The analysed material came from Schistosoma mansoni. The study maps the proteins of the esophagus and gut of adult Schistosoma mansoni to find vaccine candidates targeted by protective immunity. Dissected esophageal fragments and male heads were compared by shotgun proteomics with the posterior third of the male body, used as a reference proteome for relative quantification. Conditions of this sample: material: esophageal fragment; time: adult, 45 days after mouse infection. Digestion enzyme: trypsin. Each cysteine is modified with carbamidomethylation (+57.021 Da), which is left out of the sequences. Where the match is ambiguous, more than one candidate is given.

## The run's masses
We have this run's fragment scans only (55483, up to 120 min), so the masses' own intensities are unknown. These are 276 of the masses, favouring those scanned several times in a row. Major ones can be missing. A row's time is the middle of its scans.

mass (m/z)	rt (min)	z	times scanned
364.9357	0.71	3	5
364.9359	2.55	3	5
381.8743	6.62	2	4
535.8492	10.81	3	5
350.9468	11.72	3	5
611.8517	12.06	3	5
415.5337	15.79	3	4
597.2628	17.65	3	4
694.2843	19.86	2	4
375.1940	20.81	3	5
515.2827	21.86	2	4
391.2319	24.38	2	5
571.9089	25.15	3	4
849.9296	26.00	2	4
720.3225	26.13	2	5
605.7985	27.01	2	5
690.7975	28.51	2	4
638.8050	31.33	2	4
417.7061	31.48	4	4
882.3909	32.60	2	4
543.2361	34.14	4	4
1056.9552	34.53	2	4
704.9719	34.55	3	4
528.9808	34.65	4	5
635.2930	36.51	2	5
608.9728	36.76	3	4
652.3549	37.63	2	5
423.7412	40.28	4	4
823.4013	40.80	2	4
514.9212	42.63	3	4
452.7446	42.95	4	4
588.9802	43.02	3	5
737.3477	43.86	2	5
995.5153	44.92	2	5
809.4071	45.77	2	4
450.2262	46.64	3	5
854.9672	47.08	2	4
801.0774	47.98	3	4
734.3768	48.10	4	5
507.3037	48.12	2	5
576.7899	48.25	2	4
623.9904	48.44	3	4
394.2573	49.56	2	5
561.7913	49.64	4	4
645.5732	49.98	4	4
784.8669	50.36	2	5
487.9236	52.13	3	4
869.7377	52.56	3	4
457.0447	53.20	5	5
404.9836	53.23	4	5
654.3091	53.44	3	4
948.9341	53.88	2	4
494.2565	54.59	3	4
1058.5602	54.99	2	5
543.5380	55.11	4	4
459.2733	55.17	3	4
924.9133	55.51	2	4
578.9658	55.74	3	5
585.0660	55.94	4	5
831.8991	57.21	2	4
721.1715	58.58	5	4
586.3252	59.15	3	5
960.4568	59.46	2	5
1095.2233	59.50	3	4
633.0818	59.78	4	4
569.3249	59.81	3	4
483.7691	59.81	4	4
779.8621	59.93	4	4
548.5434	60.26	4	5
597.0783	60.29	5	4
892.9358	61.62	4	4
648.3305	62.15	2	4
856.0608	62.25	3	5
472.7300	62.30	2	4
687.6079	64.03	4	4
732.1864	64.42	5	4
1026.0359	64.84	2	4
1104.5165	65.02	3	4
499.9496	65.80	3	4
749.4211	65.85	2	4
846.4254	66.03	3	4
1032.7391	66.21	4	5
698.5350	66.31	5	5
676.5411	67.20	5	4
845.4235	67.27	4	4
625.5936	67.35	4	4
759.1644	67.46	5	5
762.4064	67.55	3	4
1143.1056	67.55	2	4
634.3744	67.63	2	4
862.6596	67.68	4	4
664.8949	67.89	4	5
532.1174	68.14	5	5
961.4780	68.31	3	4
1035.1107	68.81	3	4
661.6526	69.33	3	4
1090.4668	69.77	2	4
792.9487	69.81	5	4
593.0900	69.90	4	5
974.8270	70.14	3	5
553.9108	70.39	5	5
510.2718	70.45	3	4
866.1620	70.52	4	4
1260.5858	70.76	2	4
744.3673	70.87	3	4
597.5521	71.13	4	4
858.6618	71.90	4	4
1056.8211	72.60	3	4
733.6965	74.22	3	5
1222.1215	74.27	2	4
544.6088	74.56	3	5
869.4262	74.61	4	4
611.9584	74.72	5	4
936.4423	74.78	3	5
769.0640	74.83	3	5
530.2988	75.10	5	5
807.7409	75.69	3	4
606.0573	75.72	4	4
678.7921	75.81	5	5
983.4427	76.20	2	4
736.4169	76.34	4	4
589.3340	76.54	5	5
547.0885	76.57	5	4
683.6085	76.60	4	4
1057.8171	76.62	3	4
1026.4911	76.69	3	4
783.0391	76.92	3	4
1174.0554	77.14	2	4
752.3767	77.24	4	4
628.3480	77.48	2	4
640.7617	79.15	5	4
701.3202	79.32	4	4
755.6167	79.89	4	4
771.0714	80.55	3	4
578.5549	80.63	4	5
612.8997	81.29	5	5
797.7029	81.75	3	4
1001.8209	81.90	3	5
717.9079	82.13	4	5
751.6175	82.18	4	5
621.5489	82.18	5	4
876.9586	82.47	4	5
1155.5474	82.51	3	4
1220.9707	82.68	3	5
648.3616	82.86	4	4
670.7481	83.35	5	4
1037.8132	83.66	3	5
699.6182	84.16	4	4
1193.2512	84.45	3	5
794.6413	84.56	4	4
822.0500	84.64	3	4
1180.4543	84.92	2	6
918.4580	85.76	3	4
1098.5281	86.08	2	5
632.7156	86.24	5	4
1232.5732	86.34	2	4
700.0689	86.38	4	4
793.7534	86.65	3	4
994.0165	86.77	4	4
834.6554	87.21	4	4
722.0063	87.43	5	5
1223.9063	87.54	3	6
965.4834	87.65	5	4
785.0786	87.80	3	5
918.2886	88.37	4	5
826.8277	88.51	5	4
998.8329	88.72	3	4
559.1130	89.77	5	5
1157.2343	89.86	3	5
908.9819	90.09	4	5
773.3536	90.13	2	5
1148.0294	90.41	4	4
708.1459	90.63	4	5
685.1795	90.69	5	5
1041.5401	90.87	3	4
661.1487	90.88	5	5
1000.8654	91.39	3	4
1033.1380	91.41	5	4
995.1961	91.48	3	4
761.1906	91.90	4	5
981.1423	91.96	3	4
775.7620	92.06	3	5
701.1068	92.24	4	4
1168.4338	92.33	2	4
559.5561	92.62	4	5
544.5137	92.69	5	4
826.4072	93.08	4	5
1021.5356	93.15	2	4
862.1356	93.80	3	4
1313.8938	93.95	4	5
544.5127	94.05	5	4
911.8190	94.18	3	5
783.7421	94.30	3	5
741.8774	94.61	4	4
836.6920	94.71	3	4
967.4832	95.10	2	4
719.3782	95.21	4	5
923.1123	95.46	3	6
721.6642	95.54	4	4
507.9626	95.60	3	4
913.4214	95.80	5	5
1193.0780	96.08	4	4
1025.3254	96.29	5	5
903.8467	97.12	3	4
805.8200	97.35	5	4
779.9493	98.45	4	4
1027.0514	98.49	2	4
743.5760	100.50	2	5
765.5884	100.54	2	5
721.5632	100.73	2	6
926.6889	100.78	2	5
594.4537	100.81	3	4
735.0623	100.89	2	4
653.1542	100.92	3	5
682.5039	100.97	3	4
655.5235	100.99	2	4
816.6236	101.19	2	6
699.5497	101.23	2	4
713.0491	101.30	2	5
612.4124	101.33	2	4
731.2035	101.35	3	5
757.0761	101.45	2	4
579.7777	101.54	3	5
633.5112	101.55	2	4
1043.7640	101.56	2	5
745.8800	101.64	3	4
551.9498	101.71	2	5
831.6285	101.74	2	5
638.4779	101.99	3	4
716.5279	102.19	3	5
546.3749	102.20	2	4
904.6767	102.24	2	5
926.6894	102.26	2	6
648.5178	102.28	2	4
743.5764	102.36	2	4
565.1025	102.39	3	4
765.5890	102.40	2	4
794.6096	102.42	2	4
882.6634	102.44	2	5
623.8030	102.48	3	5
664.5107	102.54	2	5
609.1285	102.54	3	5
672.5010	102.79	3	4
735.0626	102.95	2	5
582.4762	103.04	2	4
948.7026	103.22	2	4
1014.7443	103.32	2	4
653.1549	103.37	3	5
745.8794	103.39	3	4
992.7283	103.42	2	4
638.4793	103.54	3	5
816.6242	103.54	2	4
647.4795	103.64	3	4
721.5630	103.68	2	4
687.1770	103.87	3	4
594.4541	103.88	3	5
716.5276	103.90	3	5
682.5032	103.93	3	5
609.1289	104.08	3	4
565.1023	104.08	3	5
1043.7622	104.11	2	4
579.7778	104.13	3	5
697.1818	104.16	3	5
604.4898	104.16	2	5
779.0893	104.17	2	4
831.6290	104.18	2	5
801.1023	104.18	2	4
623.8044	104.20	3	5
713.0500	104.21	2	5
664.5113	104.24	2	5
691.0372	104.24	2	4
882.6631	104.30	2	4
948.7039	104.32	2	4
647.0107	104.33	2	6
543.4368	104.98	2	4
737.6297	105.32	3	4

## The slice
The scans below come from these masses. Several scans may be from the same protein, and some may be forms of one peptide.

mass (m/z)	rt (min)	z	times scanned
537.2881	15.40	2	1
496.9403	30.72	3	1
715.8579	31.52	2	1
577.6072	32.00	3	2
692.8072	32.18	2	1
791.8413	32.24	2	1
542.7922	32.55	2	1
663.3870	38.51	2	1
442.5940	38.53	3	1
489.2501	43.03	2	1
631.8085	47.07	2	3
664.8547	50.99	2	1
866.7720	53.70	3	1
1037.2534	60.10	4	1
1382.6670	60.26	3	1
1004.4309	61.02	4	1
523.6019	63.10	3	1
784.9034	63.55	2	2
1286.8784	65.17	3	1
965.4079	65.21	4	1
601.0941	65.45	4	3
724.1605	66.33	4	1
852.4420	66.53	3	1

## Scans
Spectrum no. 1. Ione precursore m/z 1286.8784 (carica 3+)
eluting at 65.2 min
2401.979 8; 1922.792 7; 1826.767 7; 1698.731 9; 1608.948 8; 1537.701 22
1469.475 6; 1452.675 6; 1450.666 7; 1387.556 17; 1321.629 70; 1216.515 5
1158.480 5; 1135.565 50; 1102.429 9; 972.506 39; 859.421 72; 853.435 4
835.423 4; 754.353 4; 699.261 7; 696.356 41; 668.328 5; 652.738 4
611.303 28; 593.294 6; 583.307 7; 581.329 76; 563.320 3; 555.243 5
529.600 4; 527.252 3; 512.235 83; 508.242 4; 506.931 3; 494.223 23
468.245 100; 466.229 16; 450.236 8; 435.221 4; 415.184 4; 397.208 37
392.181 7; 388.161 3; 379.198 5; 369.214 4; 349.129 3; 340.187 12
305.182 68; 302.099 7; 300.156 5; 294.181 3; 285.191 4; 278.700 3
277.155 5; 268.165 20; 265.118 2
Candidate: LEPLGEDVGCGGCLGDKCDECSEGEYIYDIYTGK
Chance of being right: 90%
Assigned peaks:
y4: 468.245
int(PLGED): 512.235
y5: 581.329
y7: 859.421
y11: 1321.629
y3: 305.182
y9: 1135.565
y6: 696.356
y8: 972.506
int(EPLG): 397.208
int(PLGEDV): 611.303
y13: 1537.701
int(PLG): 268.165
b3: 340.187
y4-H2O: 450.236
y20: 2401.979
int(GED): 302.099
int(IYD): 392.181
y15: 1826.767
y12: 1450.666
int(LGE): 300.156
int(YI): 277.155
int(YIYD): 555.243
b7: 754.353
b8: 853.435
int(IYTG): 435.221
b8-H2O: 835.423
int(LGED): 415.184
y5-H2O: 563.320
int(GGCL): 388.161
int(YT): 265.118

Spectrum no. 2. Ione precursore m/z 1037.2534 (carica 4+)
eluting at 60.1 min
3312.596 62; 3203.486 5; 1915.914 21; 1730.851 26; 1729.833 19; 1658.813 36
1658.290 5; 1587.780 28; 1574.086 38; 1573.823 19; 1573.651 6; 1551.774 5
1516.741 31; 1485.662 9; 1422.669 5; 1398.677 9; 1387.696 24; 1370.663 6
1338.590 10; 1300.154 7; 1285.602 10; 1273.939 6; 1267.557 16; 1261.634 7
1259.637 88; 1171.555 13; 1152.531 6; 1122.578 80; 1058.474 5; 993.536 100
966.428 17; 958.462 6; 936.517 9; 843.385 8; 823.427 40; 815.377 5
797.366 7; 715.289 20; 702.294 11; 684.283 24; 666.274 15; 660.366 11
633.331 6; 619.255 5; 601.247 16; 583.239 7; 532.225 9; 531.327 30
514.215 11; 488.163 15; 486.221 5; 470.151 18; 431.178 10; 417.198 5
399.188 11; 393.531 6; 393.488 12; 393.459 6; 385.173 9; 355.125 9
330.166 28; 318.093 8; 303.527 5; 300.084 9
Candidate: TLDSDSTLPEGTSQDKTNLNIWAAAEQHEGIYEGTVVR
Chance of being right: 90%
Assigned peaks:
y9: 993.536
y11: 1259.637
y10: 1122.578
y7: 823.427
y15: 1658.813
y13: 1516.741
y5: 531.327
y14: 1587.780
b3: 330.166
y16+i: 1730.851
y12: 1387.696
y17: 1915.914
y16: 1729.833
b6-H2O: 601.247
b7-H2O: 702.294
b4-H2O: 399.188
y6: 660.366
b5-H2O: 514.215
int(LDSD): 431.178
y8: 936.517
int(DSD-H2O): 300.084
b5: 532.225
int(PEGT): 385.173
int(DSD): 318.093
y23²⁺: 1300.154
y12-NH3: 1370.663
y17²⁺: 958.462
b8-H2O: 815.377
b6: 619.255
b4: 417.198
Another precursor seems to contribute: SVDSSLFADSVSMDSSGNLR, charge 2, m/z 1037.47; its peaks: y6 633.331, y9 966.428, y11 1152.531, y12 1267.557, y13 1338.590, y14 1485.662

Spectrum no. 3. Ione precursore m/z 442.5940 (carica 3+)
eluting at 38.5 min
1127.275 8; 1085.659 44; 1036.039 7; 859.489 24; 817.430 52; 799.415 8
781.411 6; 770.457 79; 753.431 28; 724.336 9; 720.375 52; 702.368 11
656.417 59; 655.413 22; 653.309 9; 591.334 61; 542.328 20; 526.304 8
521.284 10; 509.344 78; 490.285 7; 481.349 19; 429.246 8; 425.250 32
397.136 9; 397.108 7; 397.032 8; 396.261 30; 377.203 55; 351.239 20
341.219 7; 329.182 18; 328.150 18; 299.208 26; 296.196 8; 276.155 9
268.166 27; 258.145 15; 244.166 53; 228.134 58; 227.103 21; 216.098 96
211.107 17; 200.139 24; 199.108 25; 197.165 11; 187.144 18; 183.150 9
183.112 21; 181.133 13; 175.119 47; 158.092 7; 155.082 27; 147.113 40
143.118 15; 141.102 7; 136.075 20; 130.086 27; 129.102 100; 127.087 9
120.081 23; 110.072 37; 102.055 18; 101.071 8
Candidate: KIGPLPETITEK
Chance of being right: 99%
Assigned peaks:
y1-H2O: 129.102
b5: 509.344
y5: 591.334
y3: 377.203
y6: 720.375
y7: 817.430
y1: 147.113
b4: 396.261
y1-NH3: 130.086
int(IGP): 268.166
b3: 299.208
a5: 481.349
int(PET): 328.150
immonium E: 102.055
y2-H2O: 258.145
y6-H2O: 702.368
y2: 276.155
y7-H2O: 799.415
b3-H2O²⁺: 141.102
y4: 490.285
Another precursor seems to contribute: INILNAPK, charge 2, m/z 441.77; its peaks: b2 228.134, y2 244.166, b3 341.219, y4 429.246, y5 542.328, y6 655.413

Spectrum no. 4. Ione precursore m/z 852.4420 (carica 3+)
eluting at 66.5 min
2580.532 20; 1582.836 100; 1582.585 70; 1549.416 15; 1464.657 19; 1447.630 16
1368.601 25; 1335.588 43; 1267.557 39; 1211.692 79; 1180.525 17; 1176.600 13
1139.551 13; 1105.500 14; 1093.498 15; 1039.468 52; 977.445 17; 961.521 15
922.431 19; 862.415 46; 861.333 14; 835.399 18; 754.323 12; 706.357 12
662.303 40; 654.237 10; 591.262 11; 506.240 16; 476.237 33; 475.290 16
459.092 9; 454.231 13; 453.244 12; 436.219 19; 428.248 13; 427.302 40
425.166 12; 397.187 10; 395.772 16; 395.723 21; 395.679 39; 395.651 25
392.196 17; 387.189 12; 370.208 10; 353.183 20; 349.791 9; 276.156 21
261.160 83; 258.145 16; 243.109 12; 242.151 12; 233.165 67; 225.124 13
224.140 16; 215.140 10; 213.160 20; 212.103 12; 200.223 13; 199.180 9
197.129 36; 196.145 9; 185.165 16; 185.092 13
Candidate: FLITTTNIGIITSSGNSESLNNMK
Chance of being right: 99%
Assigned peaks:
b2: 261.160
a2: 233.165
y12: 1267.557
y13: 1368.601
y14-NH3: 1464.657
y8: 922.431
y7: 835.399
y11: 1180.525
y3: 392.196
y4: 506.240
b4: 475.290
y10: 1093.498
b9: 961.521
y22-NH3²⁺: 1139.551
y6: 706.357

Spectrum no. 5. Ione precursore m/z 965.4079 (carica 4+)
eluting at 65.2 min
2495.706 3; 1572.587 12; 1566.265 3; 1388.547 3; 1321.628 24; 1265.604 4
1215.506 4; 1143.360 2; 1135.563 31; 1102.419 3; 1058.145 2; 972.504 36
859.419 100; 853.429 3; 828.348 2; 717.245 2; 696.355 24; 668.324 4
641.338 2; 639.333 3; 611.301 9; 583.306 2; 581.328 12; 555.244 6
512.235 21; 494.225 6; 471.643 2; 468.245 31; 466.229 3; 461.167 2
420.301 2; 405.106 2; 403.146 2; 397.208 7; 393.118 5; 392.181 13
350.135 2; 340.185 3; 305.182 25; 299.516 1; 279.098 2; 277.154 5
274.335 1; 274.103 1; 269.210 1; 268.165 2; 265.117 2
The same neutral mass as scan 1, in a different charge state and at about the same time. Recurring here: scan 1's y3, y4, y5, y6, y7, y8, y9 and y11.
Candidate: LEPLGEDVGCGGCLGDKCDECSEGEYIYDIYTGK
Chance of being right: 90%
Assigned peaks:
y7: 859.419
y8: 972.504
y9: 1135.563
y4: 468.245
y3: 305.182
y6: 696.355
y11: 1321.628
int(PLGED): 512.235
int(IYD): 392.181
y5: 581.328
int(PLGEDV): 611.301
int(EPLG): 397.208
int(YIYD): 555.244
int(YI): 277.154
b8: 853.429
b6: 639.333
b3: 340.185
int(CDE): 405.106
int(GEY): 350.135
int(YT): 265.117
int(SEGE): 403.146
int(YD): 279.098
int(PLG): 268.165
int(SEG): 274.103

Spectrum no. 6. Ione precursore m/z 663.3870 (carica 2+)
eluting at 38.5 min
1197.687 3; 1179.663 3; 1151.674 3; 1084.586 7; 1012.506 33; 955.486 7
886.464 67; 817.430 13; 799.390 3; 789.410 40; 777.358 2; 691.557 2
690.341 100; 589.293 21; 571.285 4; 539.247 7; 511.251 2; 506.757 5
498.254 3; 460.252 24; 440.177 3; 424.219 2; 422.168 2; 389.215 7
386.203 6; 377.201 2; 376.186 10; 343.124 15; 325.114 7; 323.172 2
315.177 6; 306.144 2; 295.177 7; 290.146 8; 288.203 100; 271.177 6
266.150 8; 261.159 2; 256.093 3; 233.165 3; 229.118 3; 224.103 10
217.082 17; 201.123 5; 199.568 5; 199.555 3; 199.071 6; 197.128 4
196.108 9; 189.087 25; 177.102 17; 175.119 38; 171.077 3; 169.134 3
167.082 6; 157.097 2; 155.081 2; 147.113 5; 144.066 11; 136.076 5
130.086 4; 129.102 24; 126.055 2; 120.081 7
Same neutral mass as scan 3, at another charge and at about the same time. Shared peaks include that scan's y1, y3 and y7.
Candidate: KIGPLPETITEK
Chance of being right: 90%
Assigned peaks:
y1-H2O: 129.102
y7: 817.430
y10: 1084.586
y1: 147.113
y1-NH3: 130.086
b11: 1179.663
a11: 1151.674
y3: 377.201

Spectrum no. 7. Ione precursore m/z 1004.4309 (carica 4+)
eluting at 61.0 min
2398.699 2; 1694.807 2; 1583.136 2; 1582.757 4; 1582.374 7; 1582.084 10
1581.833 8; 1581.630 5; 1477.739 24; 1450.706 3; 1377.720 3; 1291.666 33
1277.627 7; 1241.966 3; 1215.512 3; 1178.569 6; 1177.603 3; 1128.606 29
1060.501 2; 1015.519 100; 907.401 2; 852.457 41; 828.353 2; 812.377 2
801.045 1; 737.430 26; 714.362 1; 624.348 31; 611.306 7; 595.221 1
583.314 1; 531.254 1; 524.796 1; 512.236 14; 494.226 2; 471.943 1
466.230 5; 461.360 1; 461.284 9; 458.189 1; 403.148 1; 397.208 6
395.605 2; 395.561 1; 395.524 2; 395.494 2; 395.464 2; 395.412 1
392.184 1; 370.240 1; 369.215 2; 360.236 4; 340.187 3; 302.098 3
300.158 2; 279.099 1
Compared with scan 1, this peptide measures about 156.08 Da heavier. The peaks in common include that scan's b3. Moved by the same mass: that scan's y6 to 852.457 (y7 here), y7 to 1015.519 (y8 here), y8 to 1128.606 (y9 here), y9 to 1291.666 (y10 here), y11 to 1477.739 (y12 here).
Candidate: LEPLGEDVGCGGCLGDKCDECSEGEYIYDIYTGKR
Chance of being right: 90%
Assigned peaks:
y8: 1015.519
y7: 852.457
y10: 1291.666
y5: 624.348
y9: 1128.606
y6: 737.430
y12: 1477.739
int(PLGED): 512.236
y4: 461.284
int(PLGEDV): 611.306
int(EPLG): 397.208
y3: 360.236
b3: 340.187
int(GED): 302.098
y6²⁺: 369.215
int(LGE): 300.158
int(SEGE): 403.148
int(IYD): 392.184
int(YD): 279.099

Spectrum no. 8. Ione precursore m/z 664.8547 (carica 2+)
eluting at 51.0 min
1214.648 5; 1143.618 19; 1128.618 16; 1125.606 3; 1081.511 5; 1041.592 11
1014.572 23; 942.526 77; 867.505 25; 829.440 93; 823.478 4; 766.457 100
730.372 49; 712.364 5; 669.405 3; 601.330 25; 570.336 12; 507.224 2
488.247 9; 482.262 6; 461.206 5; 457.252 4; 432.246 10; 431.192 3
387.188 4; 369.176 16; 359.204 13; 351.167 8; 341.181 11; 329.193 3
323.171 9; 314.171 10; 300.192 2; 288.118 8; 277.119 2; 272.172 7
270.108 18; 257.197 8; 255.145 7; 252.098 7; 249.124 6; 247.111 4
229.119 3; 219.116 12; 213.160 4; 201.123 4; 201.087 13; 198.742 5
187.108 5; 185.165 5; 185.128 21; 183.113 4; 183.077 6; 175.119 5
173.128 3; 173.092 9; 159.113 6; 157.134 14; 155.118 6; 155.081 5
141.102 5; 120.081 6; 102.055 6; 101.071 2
Candidate: EASVIVELESPR
Chance of being right: 99%
Assigned peaks:
y7: 829.440
y8: 942.526
y6: 730.372
y5: 601.330
b3-H2O: 270.108
b4-H2O: 369.176
y10: 1128.618
y3: 359.204
b2: 201.087
y9: 1041.592
a2: 173.092
y4: 488.247
b3: 288.118
y2-NH3: 255.145
y2: 272.172
b5-H2O: 482.262
int(SV-CO): 159.113
b2-H2O: 183.077
a1: 102.055
int(SV): 187.108
y1: 175.119
y6-H2O: 712.364
int(VI-CO): 185.165
b4: 387.188
int(VE-CO): 201.123
int(VI): 213.160
int(VE): 229.119
int(SVI): 300.192

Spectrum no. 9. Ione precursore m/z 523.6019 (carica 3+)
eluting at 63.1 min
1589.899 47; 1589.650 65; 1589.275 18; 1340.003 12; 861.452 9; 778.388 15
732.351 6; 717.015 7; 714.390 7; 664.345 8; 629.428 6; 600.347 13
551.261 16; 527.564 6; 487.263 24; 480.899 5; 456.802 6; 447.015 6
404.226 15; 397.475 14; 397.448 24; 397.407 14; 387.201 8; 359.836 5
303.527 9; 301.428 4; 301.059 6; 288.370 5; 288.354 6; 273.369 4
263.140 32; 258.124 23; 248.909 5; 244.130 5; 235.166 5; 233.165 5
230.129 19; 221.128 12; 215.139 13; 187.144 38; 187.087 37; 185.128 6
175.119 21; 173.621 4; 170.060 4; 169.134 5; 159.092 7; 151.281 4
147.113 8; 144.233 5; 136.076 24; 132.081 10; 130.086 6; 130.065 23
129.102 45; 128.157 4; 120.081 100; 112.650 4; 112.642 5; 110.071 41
Candidate: AWTLATFNLM[Oxidation]TQR
Chance of being right: 99%
Assigned peaks:
immonium F: 120.081
y4-CH4SO: 487.263
b2: 258.124
y1: 175.119
a2: 230.129
y4: 551.261
y6: 778.388
y3: 404.226
y5-CH4SO: 600.347
y7-CH4SO: 861.452
y3-NH3: 387.201
y5: 664.345
immonium W: 159.092
y6-CH4SO: 714.390

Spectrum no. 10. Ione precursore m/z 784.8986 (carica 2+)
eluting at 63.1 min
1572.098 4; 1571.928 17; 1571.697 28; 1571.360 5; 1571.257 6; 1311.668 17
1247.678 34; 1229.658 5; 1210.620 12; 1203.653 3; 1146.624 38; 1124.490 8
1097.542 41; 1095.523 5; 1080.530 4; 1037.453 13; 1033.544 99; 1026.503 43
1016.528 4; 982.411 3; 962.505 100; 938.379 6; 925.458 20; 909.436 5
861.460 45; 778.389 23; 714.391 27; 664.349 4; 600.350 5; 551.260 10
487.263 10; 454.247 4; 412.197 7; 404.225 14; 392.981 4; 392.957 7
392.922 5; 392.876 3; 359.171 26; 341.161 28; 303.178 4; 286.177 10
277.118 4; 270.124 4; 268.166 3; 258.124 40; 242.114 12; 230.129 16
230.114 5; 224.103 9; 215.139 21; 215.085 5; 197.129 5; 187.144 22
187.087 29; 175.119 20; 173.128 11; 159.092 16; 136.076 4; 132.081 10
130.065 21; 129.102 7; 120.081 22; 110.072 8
Same neutral mass as scan 9, in a different charge state and at about the same time. Shared peaks include scan 9's b2, y1, y3, y4, y5 and y6.
Candidate: AWTLATFNLM[Oxidation]TQR
Chance of being right: 99%
Assigned peaks:
y8-CH4SO: 962.505
y9-CH4SO: 1033.544
y7-CH4SO: 861.460
y8: 1026.503
y9: 1097.542
b2: 258.124
y10-CH4SO: 1146.624
y11-CH4SO: 1247.678
b3-H2O: 341.161
y6-CH4SO: 714.391
b3: 359.171
y6: 778.389
immonium F: 120.081
y1: 175.119
y7: 925.458
y11: 1311.668
immonium W: 159.092
a2: 230.129
y3: 404.225
y10: 1210.620
int(TLA): 286.177
y4: 551.260
y4-CH4SO: 487.263
y5-CH4SO: 600.350
b4-H2O: 454.247
y5: 664.349
y2: 303.178
int(TLA-H2O): 268.166

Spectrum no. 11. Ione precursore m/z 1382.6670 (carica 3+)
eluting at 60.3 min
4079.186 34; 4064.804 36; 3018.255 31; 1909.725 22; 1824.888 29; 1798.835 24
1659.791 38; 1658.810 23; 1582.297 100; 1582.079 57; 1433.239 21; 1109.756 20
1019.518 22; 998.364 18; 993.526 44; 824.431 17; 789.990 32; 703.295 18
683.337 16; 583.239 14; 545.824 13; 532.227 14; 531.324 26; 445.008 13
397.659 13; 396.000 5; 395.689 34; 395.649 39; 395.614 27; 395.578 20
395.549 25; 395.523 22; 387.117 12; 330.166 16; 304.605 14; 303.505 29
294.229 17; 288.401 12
The same neutral mass as scan 2, in a different charge state and at about the same time. Shared peaks include scan 2's b3, b5, y5, y9 and y15.
Candidate: TLDSDSTLPEGTSQDKTNLNIWAAAEQHEGIYEGTVVR
Chance of being right: 60%
Close rivals: something unlisted (prob. 40%)
Assigned peaks:
y9: 993.526
y5: 531.324
y15: 1658.810
b3: 330.166
b5: 532.227

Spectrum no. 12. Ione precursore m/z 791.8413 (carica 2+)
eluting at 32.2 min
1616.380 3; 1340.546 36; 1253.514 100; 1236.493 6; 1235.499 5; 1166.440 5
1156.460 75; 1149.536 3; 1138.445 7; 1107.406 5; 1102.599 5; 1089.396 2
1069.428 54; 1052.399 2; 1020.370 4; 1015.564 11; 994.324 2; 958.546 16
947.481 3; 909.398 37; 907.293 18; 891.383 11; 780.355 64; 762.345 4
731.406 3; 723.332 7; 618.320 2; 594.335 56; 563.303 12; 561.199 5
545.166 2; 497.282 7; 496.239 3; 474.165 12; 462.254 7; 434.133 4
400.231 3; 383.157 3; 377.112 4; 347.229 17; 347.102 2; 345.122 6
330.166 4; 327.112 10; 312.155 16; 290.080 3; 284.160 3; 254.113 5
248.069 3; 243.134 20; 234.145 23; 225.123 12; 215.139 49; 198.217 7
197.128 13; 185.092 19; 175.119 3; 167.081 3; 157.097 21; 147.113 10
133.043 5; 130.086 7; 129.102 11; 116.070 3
Candidate: ELSPSCEGCTDLSK
Chance of being right: 99%
Assigned peaks:
y11: 1253.514
y10: 1156.460
y7: 780.355
y9: 1069.428
a2: 215.139
y8: 909.398
y12: 1340.546
y2: 234.145
int(SP-CO): 157.097
b2: 243.134
int(SP): 185.092
y3: 347.229
b3-H2O: 312.155
y5: 563.303
b2-H2O: 225.123
int(PSCE): 474.165
y1-H2O: 129.102
y8-H2O: 891.383
int(PSC-H2O): 327.112
y1: 147.113
y4: 462.254
y6: 723.332
y1-NH3: 130.086
y10-H2O: 1138.445
int(PSC): 345.122
y11-NH3: 1236.493
y11-H2O: 1235.499
immonium C(cam): 133.043
int(SCE): 377.112
int(SCEG): 434.133
b9: 1020.370
b3: 330.166
y7-H2O: 762.345
int(SP-H2O): 167.081
int(SC): 248.069
int(CE): 290.080
b5-H2O: 496.239
y9-NH3: 1052.399
int(CEG): 347.102
Another precursor seems to contribute: GM[Oxidation]MGSSGPAPVPPPAGR, charge 2, m/z 791.38; its peaks: y1 175.119, y4 400.231, y5 497.282, y6 594.335, y10 958.546, y11 1015.564, y12 1102.599

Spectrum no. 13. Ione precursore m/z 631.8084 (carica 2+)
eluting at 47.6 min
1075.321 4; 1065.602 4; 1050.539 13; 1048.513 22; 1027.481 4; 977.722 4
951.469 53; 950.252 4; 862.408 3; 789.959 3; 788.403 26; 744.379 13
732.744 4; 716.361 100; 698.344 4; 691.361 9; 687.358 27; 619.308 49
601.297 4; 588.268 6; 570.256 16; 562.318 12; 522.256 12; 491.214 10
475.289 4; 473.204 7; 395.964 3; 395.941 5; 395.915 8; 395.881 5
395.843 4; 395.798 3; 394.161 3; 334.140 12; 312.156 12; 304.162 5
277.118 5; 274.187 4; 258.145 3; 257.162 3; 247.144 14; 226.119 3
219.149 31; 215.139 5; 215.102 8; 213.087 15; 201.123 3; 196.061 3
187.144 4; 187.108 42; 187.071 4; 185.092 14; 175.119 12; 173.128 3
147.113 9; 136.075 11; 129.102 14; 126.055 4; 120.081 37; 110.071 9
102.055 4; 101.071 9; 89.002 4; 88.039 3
Candidate: DPVYTPQWTR
Chance of being right: 90%
Assigned peaks:
y7: 951.469
y5: 687.358
y6: 788.403
b2: 213.087
a2: 185.092
y8: 1050.539
y1: 175.119
b3: 312.156
immonium Y: 136.075
immonium Q: 101.071
a1: 88.039
Another precursor seems to contribute: DVEDLESSLQK, charge 2, m/z 631.81; its peaks: y1 147.113, b2 215.102, y4 475.289, y5 562.318, y6 691.361, y9 1048.513

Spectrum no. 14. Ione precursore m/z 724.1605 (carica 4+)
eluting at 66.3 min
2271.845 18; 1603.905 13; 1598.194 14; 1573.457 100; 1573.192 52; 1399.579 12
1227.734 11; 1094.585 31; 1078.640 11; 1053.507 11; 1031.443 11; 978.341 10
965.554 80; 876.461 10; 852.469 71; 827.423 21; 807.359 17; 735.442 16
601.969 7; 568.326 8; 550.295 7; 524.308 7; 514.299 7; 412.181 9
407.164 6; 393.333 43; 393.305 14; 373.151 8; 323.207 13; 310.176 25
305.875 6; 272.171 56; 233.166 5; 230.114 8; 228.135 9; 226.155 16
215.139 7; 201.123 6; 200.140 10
Candidate: GIIHFGINLIPPKPTTLTQNDVTIYK
Chance of being right: 60%
Close rivals: something unlisted (prob. 40%)
Assigned peaks:
b9: 965.554
b8: 852.469
y2: 310.176
int(PPK): 323.207
b10: 1078.640
b5: 568.326
y4: 524.308

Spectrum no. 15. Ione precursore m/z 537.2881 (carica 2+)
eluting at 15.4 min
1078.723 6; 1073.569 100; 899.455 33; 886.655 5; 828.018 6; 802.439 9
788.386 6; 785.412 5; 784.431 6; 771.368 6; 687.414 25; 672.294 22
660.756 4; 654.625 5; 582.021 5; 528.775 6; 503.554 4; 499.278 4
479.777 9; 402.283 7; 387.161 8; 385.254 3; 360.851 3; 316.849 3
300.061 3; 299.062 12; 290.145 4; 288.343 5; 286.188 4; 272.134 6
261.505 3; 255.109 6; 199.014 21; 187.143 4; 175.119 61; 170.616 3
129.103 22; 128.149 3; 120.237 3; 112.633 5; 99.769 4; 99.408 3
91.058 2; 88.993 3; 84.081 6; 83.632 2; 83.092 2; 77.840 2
Candidate: DRDGVEVKR
Chance of being right: 99%
Assigned peaks:
prec: 1073.569
y1: 175.119
b8: 899.455
y6: 687.414
b6: 672.294
y7: 802.439
y8²⁺: 479.777
b3: 387.161
y3: 402.283
b2-NH3: 255.109
immonium K-NH3: 84.081
b7: 771.368
b2: 272.134
y7-H2O: 784.431
prec-NH3²⁺: 528.775
y7-NH3: 785.412
y2-NH3: 286.188
y3-NH3: 385.254

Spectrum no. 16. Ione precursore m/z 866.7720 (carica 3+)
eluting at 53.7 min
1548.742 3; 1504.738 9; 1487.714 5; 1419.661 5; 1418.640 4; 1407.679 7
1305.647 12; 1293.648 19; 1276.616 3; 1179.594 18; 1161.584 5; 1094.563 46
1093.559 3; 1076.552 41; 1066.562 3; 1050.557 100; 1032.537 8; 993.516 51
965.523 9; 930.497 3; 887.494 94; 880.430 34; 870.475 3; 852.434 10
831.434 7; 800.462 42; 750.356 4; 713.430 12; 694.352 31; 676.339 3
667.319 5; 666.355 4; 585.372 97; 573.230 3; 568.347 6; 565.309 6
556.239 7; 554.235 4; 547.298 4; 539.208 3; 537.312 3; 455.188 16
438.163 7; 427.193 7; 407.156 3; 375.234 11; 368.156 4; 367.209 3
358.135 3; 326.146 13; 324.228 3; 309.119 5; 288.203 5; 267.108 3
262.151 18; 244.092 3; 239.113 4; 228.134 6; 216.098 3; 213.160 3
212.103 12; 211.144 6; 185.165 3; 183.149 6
Candidate: GGLVTHEWITPNNEYSSQPIISR
Chance of being right: 99%
Assigned peaks:
y9: 1050.557
y5: 585.372
y8: 887.494
b9: 993.516
b10: 1094.563
y7: 800.462
b10-H2O: 1076.552
b8: 880.430
b7: 694.352
y11: 1293.648
y2: 262.151
y10: 1179.594
int(PNNE): 455.188
int(PNN): 326.146
int(PN): 212.103
y6: 713.430
b12: 1305.647
y3: 375.234
a8: 852.434
a9: 965.523
y13: 1504.738
y9-H2O: 1032.537
y12: 1407.679
int(TPNN): 427.193
y5-NH3: 568.347
int(PI): 211.144
b3: 228.134
b6: 565.309
int(PI-CO): 183.149
y10-H2O: 1161.584
y13-NH3: 1487.714
int(THE): 368.156
int(THEW): 554.235
int(TH): 239.113
a7: 666.355
b6-H2O: 547.298
int(NE): 244.092
b14: 1548.742
int(SQ): 216.098
int(NNE): 358.135
y8-NH3: 870.475
int(LV-CO): 185.165
int(PII): 324.228
a6: 537.312
b7-H2O: 676.339
int(NEY): 407.156
a10: 1066.562
int(LV): 213.160
y11-NH3: 1276.616
int(HE): 267.108

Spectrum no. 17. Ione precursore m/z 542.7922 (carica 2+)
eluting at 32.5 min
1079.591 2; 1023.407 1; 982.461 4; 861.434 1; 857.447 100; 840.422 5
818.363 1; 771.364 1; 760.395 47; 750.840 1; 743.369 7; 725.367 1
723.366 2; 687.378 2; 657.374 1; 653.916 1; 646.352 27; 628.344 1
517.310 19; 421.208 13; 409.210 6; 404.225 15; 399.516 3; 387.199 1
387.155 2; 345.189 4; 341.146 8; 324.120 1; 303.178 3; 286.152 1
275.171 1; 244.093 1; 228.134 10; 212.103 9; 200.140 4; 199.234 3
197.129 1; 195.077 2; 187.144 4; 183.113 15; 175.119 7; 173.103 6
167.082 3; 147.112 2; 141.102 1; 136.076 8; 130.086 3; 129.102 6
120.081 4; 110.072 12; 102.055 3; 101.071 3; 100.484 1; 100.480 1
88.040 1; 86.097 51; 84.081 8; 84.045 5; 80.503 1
Candidate: LNPNELTQR
Chance of being right: 99%
Assigned peaks:
y7: 857.447
immonium L/I: 86.097
y6: 760.395
y5: 646.352
y4: 517.310
y3: 404.225
b2: 228.134
int(NP): 212.103
int(PNE): 341.146
y1: 175.119
y6-NH3: 743.369
y7-NH3: 840.422
immonium E-H2O: 84.045
a2: 200.140
immonium Q: 101.071
y2: 303.178
immonium E: 102.055
y3-NH3: 387.199
y5-H2O: 628.344
y2-NH3: 286.152
int(NE): 244.093

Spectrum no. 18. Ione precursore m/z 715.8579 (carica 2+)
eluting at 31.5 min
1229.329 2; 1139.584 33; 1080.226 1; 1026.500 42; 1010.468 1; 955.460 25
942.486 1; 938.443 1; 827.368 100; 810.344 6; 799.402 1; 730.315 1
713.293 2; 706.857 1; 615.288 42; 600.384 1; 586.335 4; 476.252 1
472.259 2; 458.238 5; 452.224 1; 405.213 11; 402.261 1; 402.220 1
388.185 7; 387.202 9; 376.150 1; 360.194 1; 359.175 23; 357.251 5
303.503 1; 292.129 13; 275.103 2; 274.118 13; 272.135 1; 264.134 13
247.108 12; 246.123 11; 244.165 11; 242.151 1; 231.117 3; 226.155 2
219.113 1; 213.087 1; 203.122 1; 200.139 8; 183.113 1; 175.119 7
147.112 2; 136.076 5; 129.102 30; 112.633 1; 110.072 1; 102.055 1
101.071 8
Candidate: QYLAKPDYYNR
Chance of being right: 99%
Assigned peaks:
y6: 827.368
y4: 615.288
y8: 1026.500
y9: 1139.584
y7: 955.460
a2: 264.134
b2-H2O: 274.118
b2: 292.129
b3: 405.213
b3-H2O: 387.202
int(AK): 200.139
a1: 101.071
y1: 175.119
b3-NH3: 388.185
y6-NH3: 810.344
b4-H2O: 458.238
immonium Y: 136.076
b5-H2O: 586.335
int(KP): 226.155
b2-NH3: 275.103
y5-NH3: 713.293
y7-NH3: 938.443
b7-NH3: 799.402
prec-H2O²⁺: 706.857
int(PD): 213.087
y5: 730.315
y2-NH3: 272.135
y3: 452.224
int(PDY): 376.150
b4: 476.252

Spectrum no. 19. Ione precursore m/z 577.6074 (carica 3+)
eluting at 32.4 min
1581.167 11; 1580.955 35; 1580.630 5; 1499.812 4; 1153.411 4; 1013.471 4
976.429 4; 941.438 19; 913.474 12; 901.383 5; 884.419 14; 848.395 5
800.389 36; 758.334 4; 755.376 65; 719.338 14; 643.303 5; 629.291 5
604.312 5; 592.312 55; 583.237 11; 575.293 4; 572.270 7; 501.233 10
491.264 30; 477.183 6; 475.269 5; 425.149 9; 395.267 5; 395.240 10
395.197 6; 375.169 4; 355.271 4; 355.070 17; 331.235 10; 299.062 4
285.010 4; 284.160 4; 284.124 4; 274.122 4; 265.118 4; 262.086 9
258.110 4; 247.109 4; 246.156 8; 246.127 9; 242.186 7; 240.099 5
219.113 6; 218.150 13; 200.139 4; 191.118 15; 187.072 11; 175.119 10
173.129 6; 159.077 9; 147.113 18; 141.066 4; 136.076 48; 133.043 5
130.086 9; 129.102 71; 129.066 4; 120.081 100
Candidate: FAKQEDAGEYTCIAK
Chance of being right: 99%
Assigned peaks:
immonium F: 120.081
y1-H2O: 129.102
y6: 755.376
y5: 592.312
immonium Y: 136.076
y4: 491.264
y8: 941.438
y1: 147.113
a2: 191.118
y7: 884.419
b6: 719.338
y2: 218.150
int(DA): 187.072
int(KQED): 501.233
y3: 331.235
int(CI-CO): 246.127
int(TC): 262.086
y1-NH3: 130.086
int(DA-CO): 159.077
int(YTC): 425.149
b2: 219.113
b5: 604.312
immonium C(cam): 133.043
b4: 475.269
int(QE-H2O): 240.099
int(YT-H2O): 247.109
int(QE): 258.110
int(CI): 274.122
y2-H2O: 200.139
int(TCI): 375.169
int(AG): 129.066
b9: 976.429
int(YT): 265.118

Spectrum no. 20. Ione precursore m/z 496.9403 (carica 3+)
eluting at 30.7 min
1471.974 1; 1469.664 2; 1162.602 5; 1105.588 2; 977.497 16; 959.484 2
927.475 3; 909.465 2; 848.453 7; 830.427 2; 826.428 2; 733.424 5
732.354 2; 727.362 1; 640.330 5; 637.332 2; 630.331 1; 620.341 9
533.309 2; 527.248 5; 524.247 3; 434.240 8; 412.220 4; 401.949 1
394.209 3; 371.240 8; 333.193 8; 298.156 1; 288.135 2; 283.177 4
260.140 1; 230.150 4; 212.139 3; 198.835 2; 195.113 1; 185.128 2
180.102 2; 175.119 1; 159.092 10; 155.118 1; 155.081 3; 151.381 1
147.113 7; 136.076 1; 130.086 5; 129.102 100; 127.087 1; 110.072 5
Candidate: TKPGKEDISVTWK
Chance of being right: 99%
Assigned peaks:
y1-H2O: 129.102
y8: 977.497
immonium W: 159.092
y5: 620.341
y2: 333.193
y3: 434.240
y1: 147.113
y7: 848.453
int(PGKED): 527.248
y1-NH3: 130.086
y6: 733.424
y10: 1162.602
int(PGKEDI): 640.330
int(KPG): 283.177
b2: 230.150
int(PGKE): 412.220
b2-H2O: 212.139
y9: 1105.588
y4: 533.309
y8-H2O: 959.484
y11²⁺: 630.331

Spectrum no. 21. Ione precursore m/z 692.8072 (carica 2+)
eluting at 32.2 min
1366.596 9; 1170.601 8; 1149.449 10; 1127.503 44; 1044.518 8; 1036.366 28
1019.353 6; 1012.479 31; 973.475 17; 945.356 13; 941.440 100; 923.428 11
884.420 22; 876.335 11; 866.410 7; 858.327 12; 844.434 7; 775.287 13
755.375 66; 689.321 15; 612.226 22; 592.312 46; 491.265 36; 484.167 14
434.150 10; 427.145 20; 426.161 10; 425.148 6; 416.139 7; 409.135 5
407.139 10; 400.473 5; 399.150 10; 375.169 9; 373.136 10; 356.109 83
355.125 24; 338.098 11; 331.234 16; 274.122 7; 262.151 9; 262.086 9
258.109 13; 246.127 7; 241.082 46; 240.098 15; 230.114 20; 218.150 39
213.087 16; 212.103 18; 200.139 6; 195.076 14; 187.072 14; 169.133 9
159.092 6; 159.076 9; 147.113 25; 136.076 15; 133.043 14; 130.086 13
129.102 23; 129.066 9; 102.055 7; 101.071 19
Compared with scan 19, this peptide measures about 346.20 Da lighter. Recurring here: that scan's y1, y2, y3, y4, y5, y6, y7 and y8. Moved by the same mass: scan 19's b5 to 258.109 (b2 here), b6 to 373.136 (b3 here).
Candidate: QEDAGEYTCIAK
Chance of being right: 99%
Assigned peaks:
y8: 941.440
b3-NH3: 356.109
y6: 755.375
y5: 592.312
b2-NH3: 241.082
y10: 1127.503
y2: 218.150
y4: 491.265
y9: 1012.479
b9-H2O: 1036.366
y1: 147.113
b3-H2O: 355.125
y1-H2O: 129.102
y7: 884.420
b6-H2O: 612.226
a2: 230.114
b4-NH3: 427.145
a1: 101.071
y3: 331.234
immonium Y: 136.076
b2-H2O: 240.098
int(DA): 187.072
immonium C(cam): 133.043
b5-NH3: 484.167
y1-NH3: 130.086
b2: 258.109
b7-H2O: 775.287
y8-H2O: 923.428
b8-H2O: 876.335
int(YTC-H2O): 407.139
b10-H2O: 1149.449
b3: 373.136
b4-H2O: 426.161
int(DA-CO): 159.076
int(AG): 129.066
int(TC): 262.086
int(TCI): 375.169
int(CI): 274.122
immonium E: 102.055
y7-H2O: 866.410
int(CI-CO): 246.127
y2-H2O: 200.139
int(YTC): 425.148

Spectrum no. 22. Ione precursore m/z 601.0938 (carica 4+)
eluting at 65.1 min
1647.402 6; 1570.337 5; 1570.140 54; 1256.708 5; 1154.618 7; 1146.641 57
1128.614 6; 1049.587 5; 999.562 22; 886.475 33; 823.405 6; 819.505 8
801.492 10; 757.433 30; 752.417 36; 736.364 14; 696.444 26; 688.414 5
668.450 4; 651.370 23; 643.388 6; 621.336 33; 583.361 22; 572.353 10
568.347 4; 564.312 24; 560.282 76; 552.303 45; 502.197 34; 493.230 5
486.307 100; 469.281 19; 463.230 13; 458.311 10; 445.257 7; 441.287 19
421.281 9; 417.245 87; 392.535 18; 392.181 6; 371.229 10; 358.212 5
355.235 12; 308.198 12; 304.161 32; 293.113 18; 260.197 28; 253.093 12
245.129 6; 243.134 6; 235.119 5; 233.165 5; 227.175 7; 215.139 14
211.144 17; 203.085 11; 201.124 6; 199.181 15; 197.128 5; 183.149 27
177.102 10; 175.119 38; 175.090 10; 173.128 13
Candidate: KFPLPIPPIHDPPSLTVYEIK
Chance of being right: 90%
Assigned peaks:
b4: 486.307
int(PPIHD): 560.282
y10: 1146.641
y4: 552.303
y6: 752.417
y2: 260.197
b6: 696.444
y5: 651.370
b5: 583.361
b4-NH3: 469.281
int(PIHD): 463.230
int(PLP): 308.198
a4: 458.311
y3-H2O: 371.229
int(PLPI): 421.281
int(PPIH): 445.257
int(VYE): 392.181
int(TVYE): 493.230
int(FPL): 358.212
y9: 1049.587
a6: 668.450
Another precursor seems to contribute: LLQLHTIPHGFFGSDDGFIER, charge 4, m/z 600.56; its peaks: y1 175.119, b2 227.175, y2 304.161, b3 355.235, y3 417.245, y4 564.312, y5 621.336, y6 736.364, b7 819.505

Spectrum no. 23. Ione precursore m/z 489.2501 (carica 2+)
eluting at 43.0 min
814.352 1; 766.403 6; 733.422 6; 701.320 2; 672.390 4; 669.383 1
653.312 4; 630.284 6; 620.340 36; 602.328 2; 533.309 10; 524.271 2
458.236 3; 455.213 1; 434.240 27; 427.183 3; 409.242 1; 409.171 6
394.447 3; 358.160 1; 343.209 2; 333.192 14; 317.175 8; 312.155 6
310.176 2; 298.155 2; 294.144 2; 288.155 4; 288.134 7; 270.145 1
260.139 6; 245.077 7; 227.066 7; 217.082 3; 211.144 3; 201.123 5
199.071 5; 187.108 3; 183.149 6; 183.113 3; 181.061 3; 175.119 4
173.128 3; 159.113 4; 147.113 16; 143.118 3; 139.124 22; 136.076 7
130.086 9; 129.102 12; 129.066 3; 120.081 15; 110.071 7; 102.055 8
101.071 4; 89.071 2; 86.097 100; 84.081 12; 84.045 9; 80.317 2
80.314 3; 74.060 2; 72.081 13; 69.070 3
Compared with scan 20, the neutral mass is about 511.31 Da lighter. Shared peaks include scan 20's y1, y2, y3, y4, y5 and y6.
Candidate: EDISVTWK
Chance of being right: 99%
Assigned peaks:
immonium L/I: 86.097
y5: 620.340
y3: 434.240
y1: 147.113
y2: 333.192
immonium V: 72.081
y1-H2O: 129.102
immonium K-NH3: 84.081
y4: 533.309
immonium E-H2O: 84.045
y1-NH3: 130.086
a1: 102.055
b2-H2O: 227.066
int(TW): 288.134
b2: 245.077
int(TW-CO): 260.139
y6: 733.422
int(IS): 201.123
int(SV-CO): 159.113
int(SVT): 288.155
b4-H2O: 427.183
a2: 217.082
int(IS-H2O): 183.113
int(SV): 187.108
int(IS-CO): 173.128
immonium T: 74.060
y5-H2O: 602.328
b3: 358.160
int(SVT-H2O): 270.145

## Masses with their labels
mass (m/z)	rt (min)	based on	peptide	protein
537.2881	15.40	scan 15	DRDGVEVKR	Basement membrane-specific heparan sulfate proteoglycan core protein (A0A5K4F322)
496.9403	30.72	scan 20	TKPGKEDISVTWK	Basement membrane-specific heparan sulfate proteoglycan core protein (A0A5K4F322)
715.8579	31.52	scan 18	QYLAKPDYYNR	Basement membrane-specific heparan sulfate proteoglycan core protein (A0A5K4F322)
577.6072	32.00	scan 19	FAKQEDAGEYTCIAK	Basement membrane-specific heparan sulfate proteoglycan core protein (A0A5K4F322)
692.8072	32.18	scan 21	QEDAGEYTCIAK	Basement membrane-specific heparan sulfate proteoglycan core protein (A0A5K4F322)
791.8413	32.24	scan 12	ELSPSCEGCTDLSK	Basement membrane-specific heparan sulfate proteoglycan core protein (A0A5K4F322)
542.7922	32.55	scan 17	LNPNELTQR	Basement membrane-specific heparan sulfate proteoglycan core protein (A0A5K4F322)
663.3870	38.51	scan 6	KIGPLPETITEK	Basement membrane-specific heparan sulfate proteoglycan core protein (A0A5K4F322)
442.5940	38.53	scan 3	KIGPLPETITEK	Basement membrane-specific heparan sulfate proteoglycan core protein (A0A5K4F322)
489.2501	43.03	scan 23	EDISVTWK	Basement membrane-specific heparan sulfate proteoglycan core protein (A0A5K4F322)
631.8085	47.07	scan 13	DPVYTPQWTR	Basement membrane-specific heparan sulfate proteoglycan core protein (A0A5K4F322)
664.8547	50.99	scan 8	EASVIVELESPR	Basement membrane-specific heparan sulfate proteoglycan core protein (A0A5K4F322)
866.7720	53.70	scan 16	GGLVTHEWITPNNEYSSQPIISR	Basement membrane-specific heparan sulfate proteoglycan core protein (A0A5K4F322)
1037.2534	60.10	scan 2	TLDSDSTLPEGTSQDKTNLNIWAAAEQHEGIYEGTVVR	Basement membrane-specific heparan sulfate proteoglycan core protein (A0A5K4F322)
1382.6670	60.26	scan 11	TLDSDSTLPEGTSQDKTNLNIWAAAEQHEGIYEGTVVR (uncertain)	Basement membrane-specific heparan sulfate proteoglycan core protein (A0A5K4F322), if the peptide is right
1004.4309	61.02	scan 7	LEPLGEDVGCGGCLGDKCDECSEGEYIYDIYTGKR	Basement membrane-specific heparan sulfate proteoglycan core protein (A0A5K4F322)
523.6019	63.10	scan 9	AWTLATFNLM[Oxidation]TQR	Basement membrane-specific heparan sulfate proteoglycan core protein (A0A5K4F322)
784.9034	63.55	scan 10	AWTLATFNLM[Oxidation]TQR	Basement membrane-specific heparan sulfate proteoglycan core protein (A0A5K4F322)
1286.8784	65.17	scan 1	LEPLGEDVGCGGCLGDKCDECSEGEYIYDIYTGK	Basement membrane-specific heparan sulfate proteoglycan core protein (A0A5K4F322)
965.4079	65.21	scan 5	LEPLGEDVGCGGCLGDKCDECSEGEYIYDIYTGK	Basement membrane-specific heparan sulfate proteoglycan core protein (A0A5K4F322)
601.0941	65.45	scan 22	KFPLPIPPIHDPPSLTVYEIK	Basement membrane-specific heparan sulfate proteoglycan core protein (A0A5K4F322)
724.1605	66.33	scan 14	GIIHFGINLIPPKPTTLTQNDVTIYK (uncertain)	Basement membrane-specific heparan sulfate proteoglycan core protein (A0A5K4F322), if the peptide is right
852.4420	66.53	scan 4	FLITTTNIGIITSSGNSESLNNMK	Basement membrane-specific heparan sulfate proteoglycan core protein (A0A5K4F322)

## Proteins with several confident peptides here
- Scans 1, 2, 3, 4, 5, 6, 7, 8, 9, 10, 12, 13, 15, 16, 17, 18, 19, 20, 21, 22 and 23: 18 peptides of Basement membrane-specific heparan sulfate proteoglycan core protein (A0A5K4F322). These scans cover residues 1459-1479, 1483-1495, 1532-1555, 1601-1614, 1620-1654, 1690-1723, 1739-1753, 1787-1807, 1880-1889, 1929-1953 and 1960-2006 of its 6807 residues. Scans 11 and 14 may belong here too.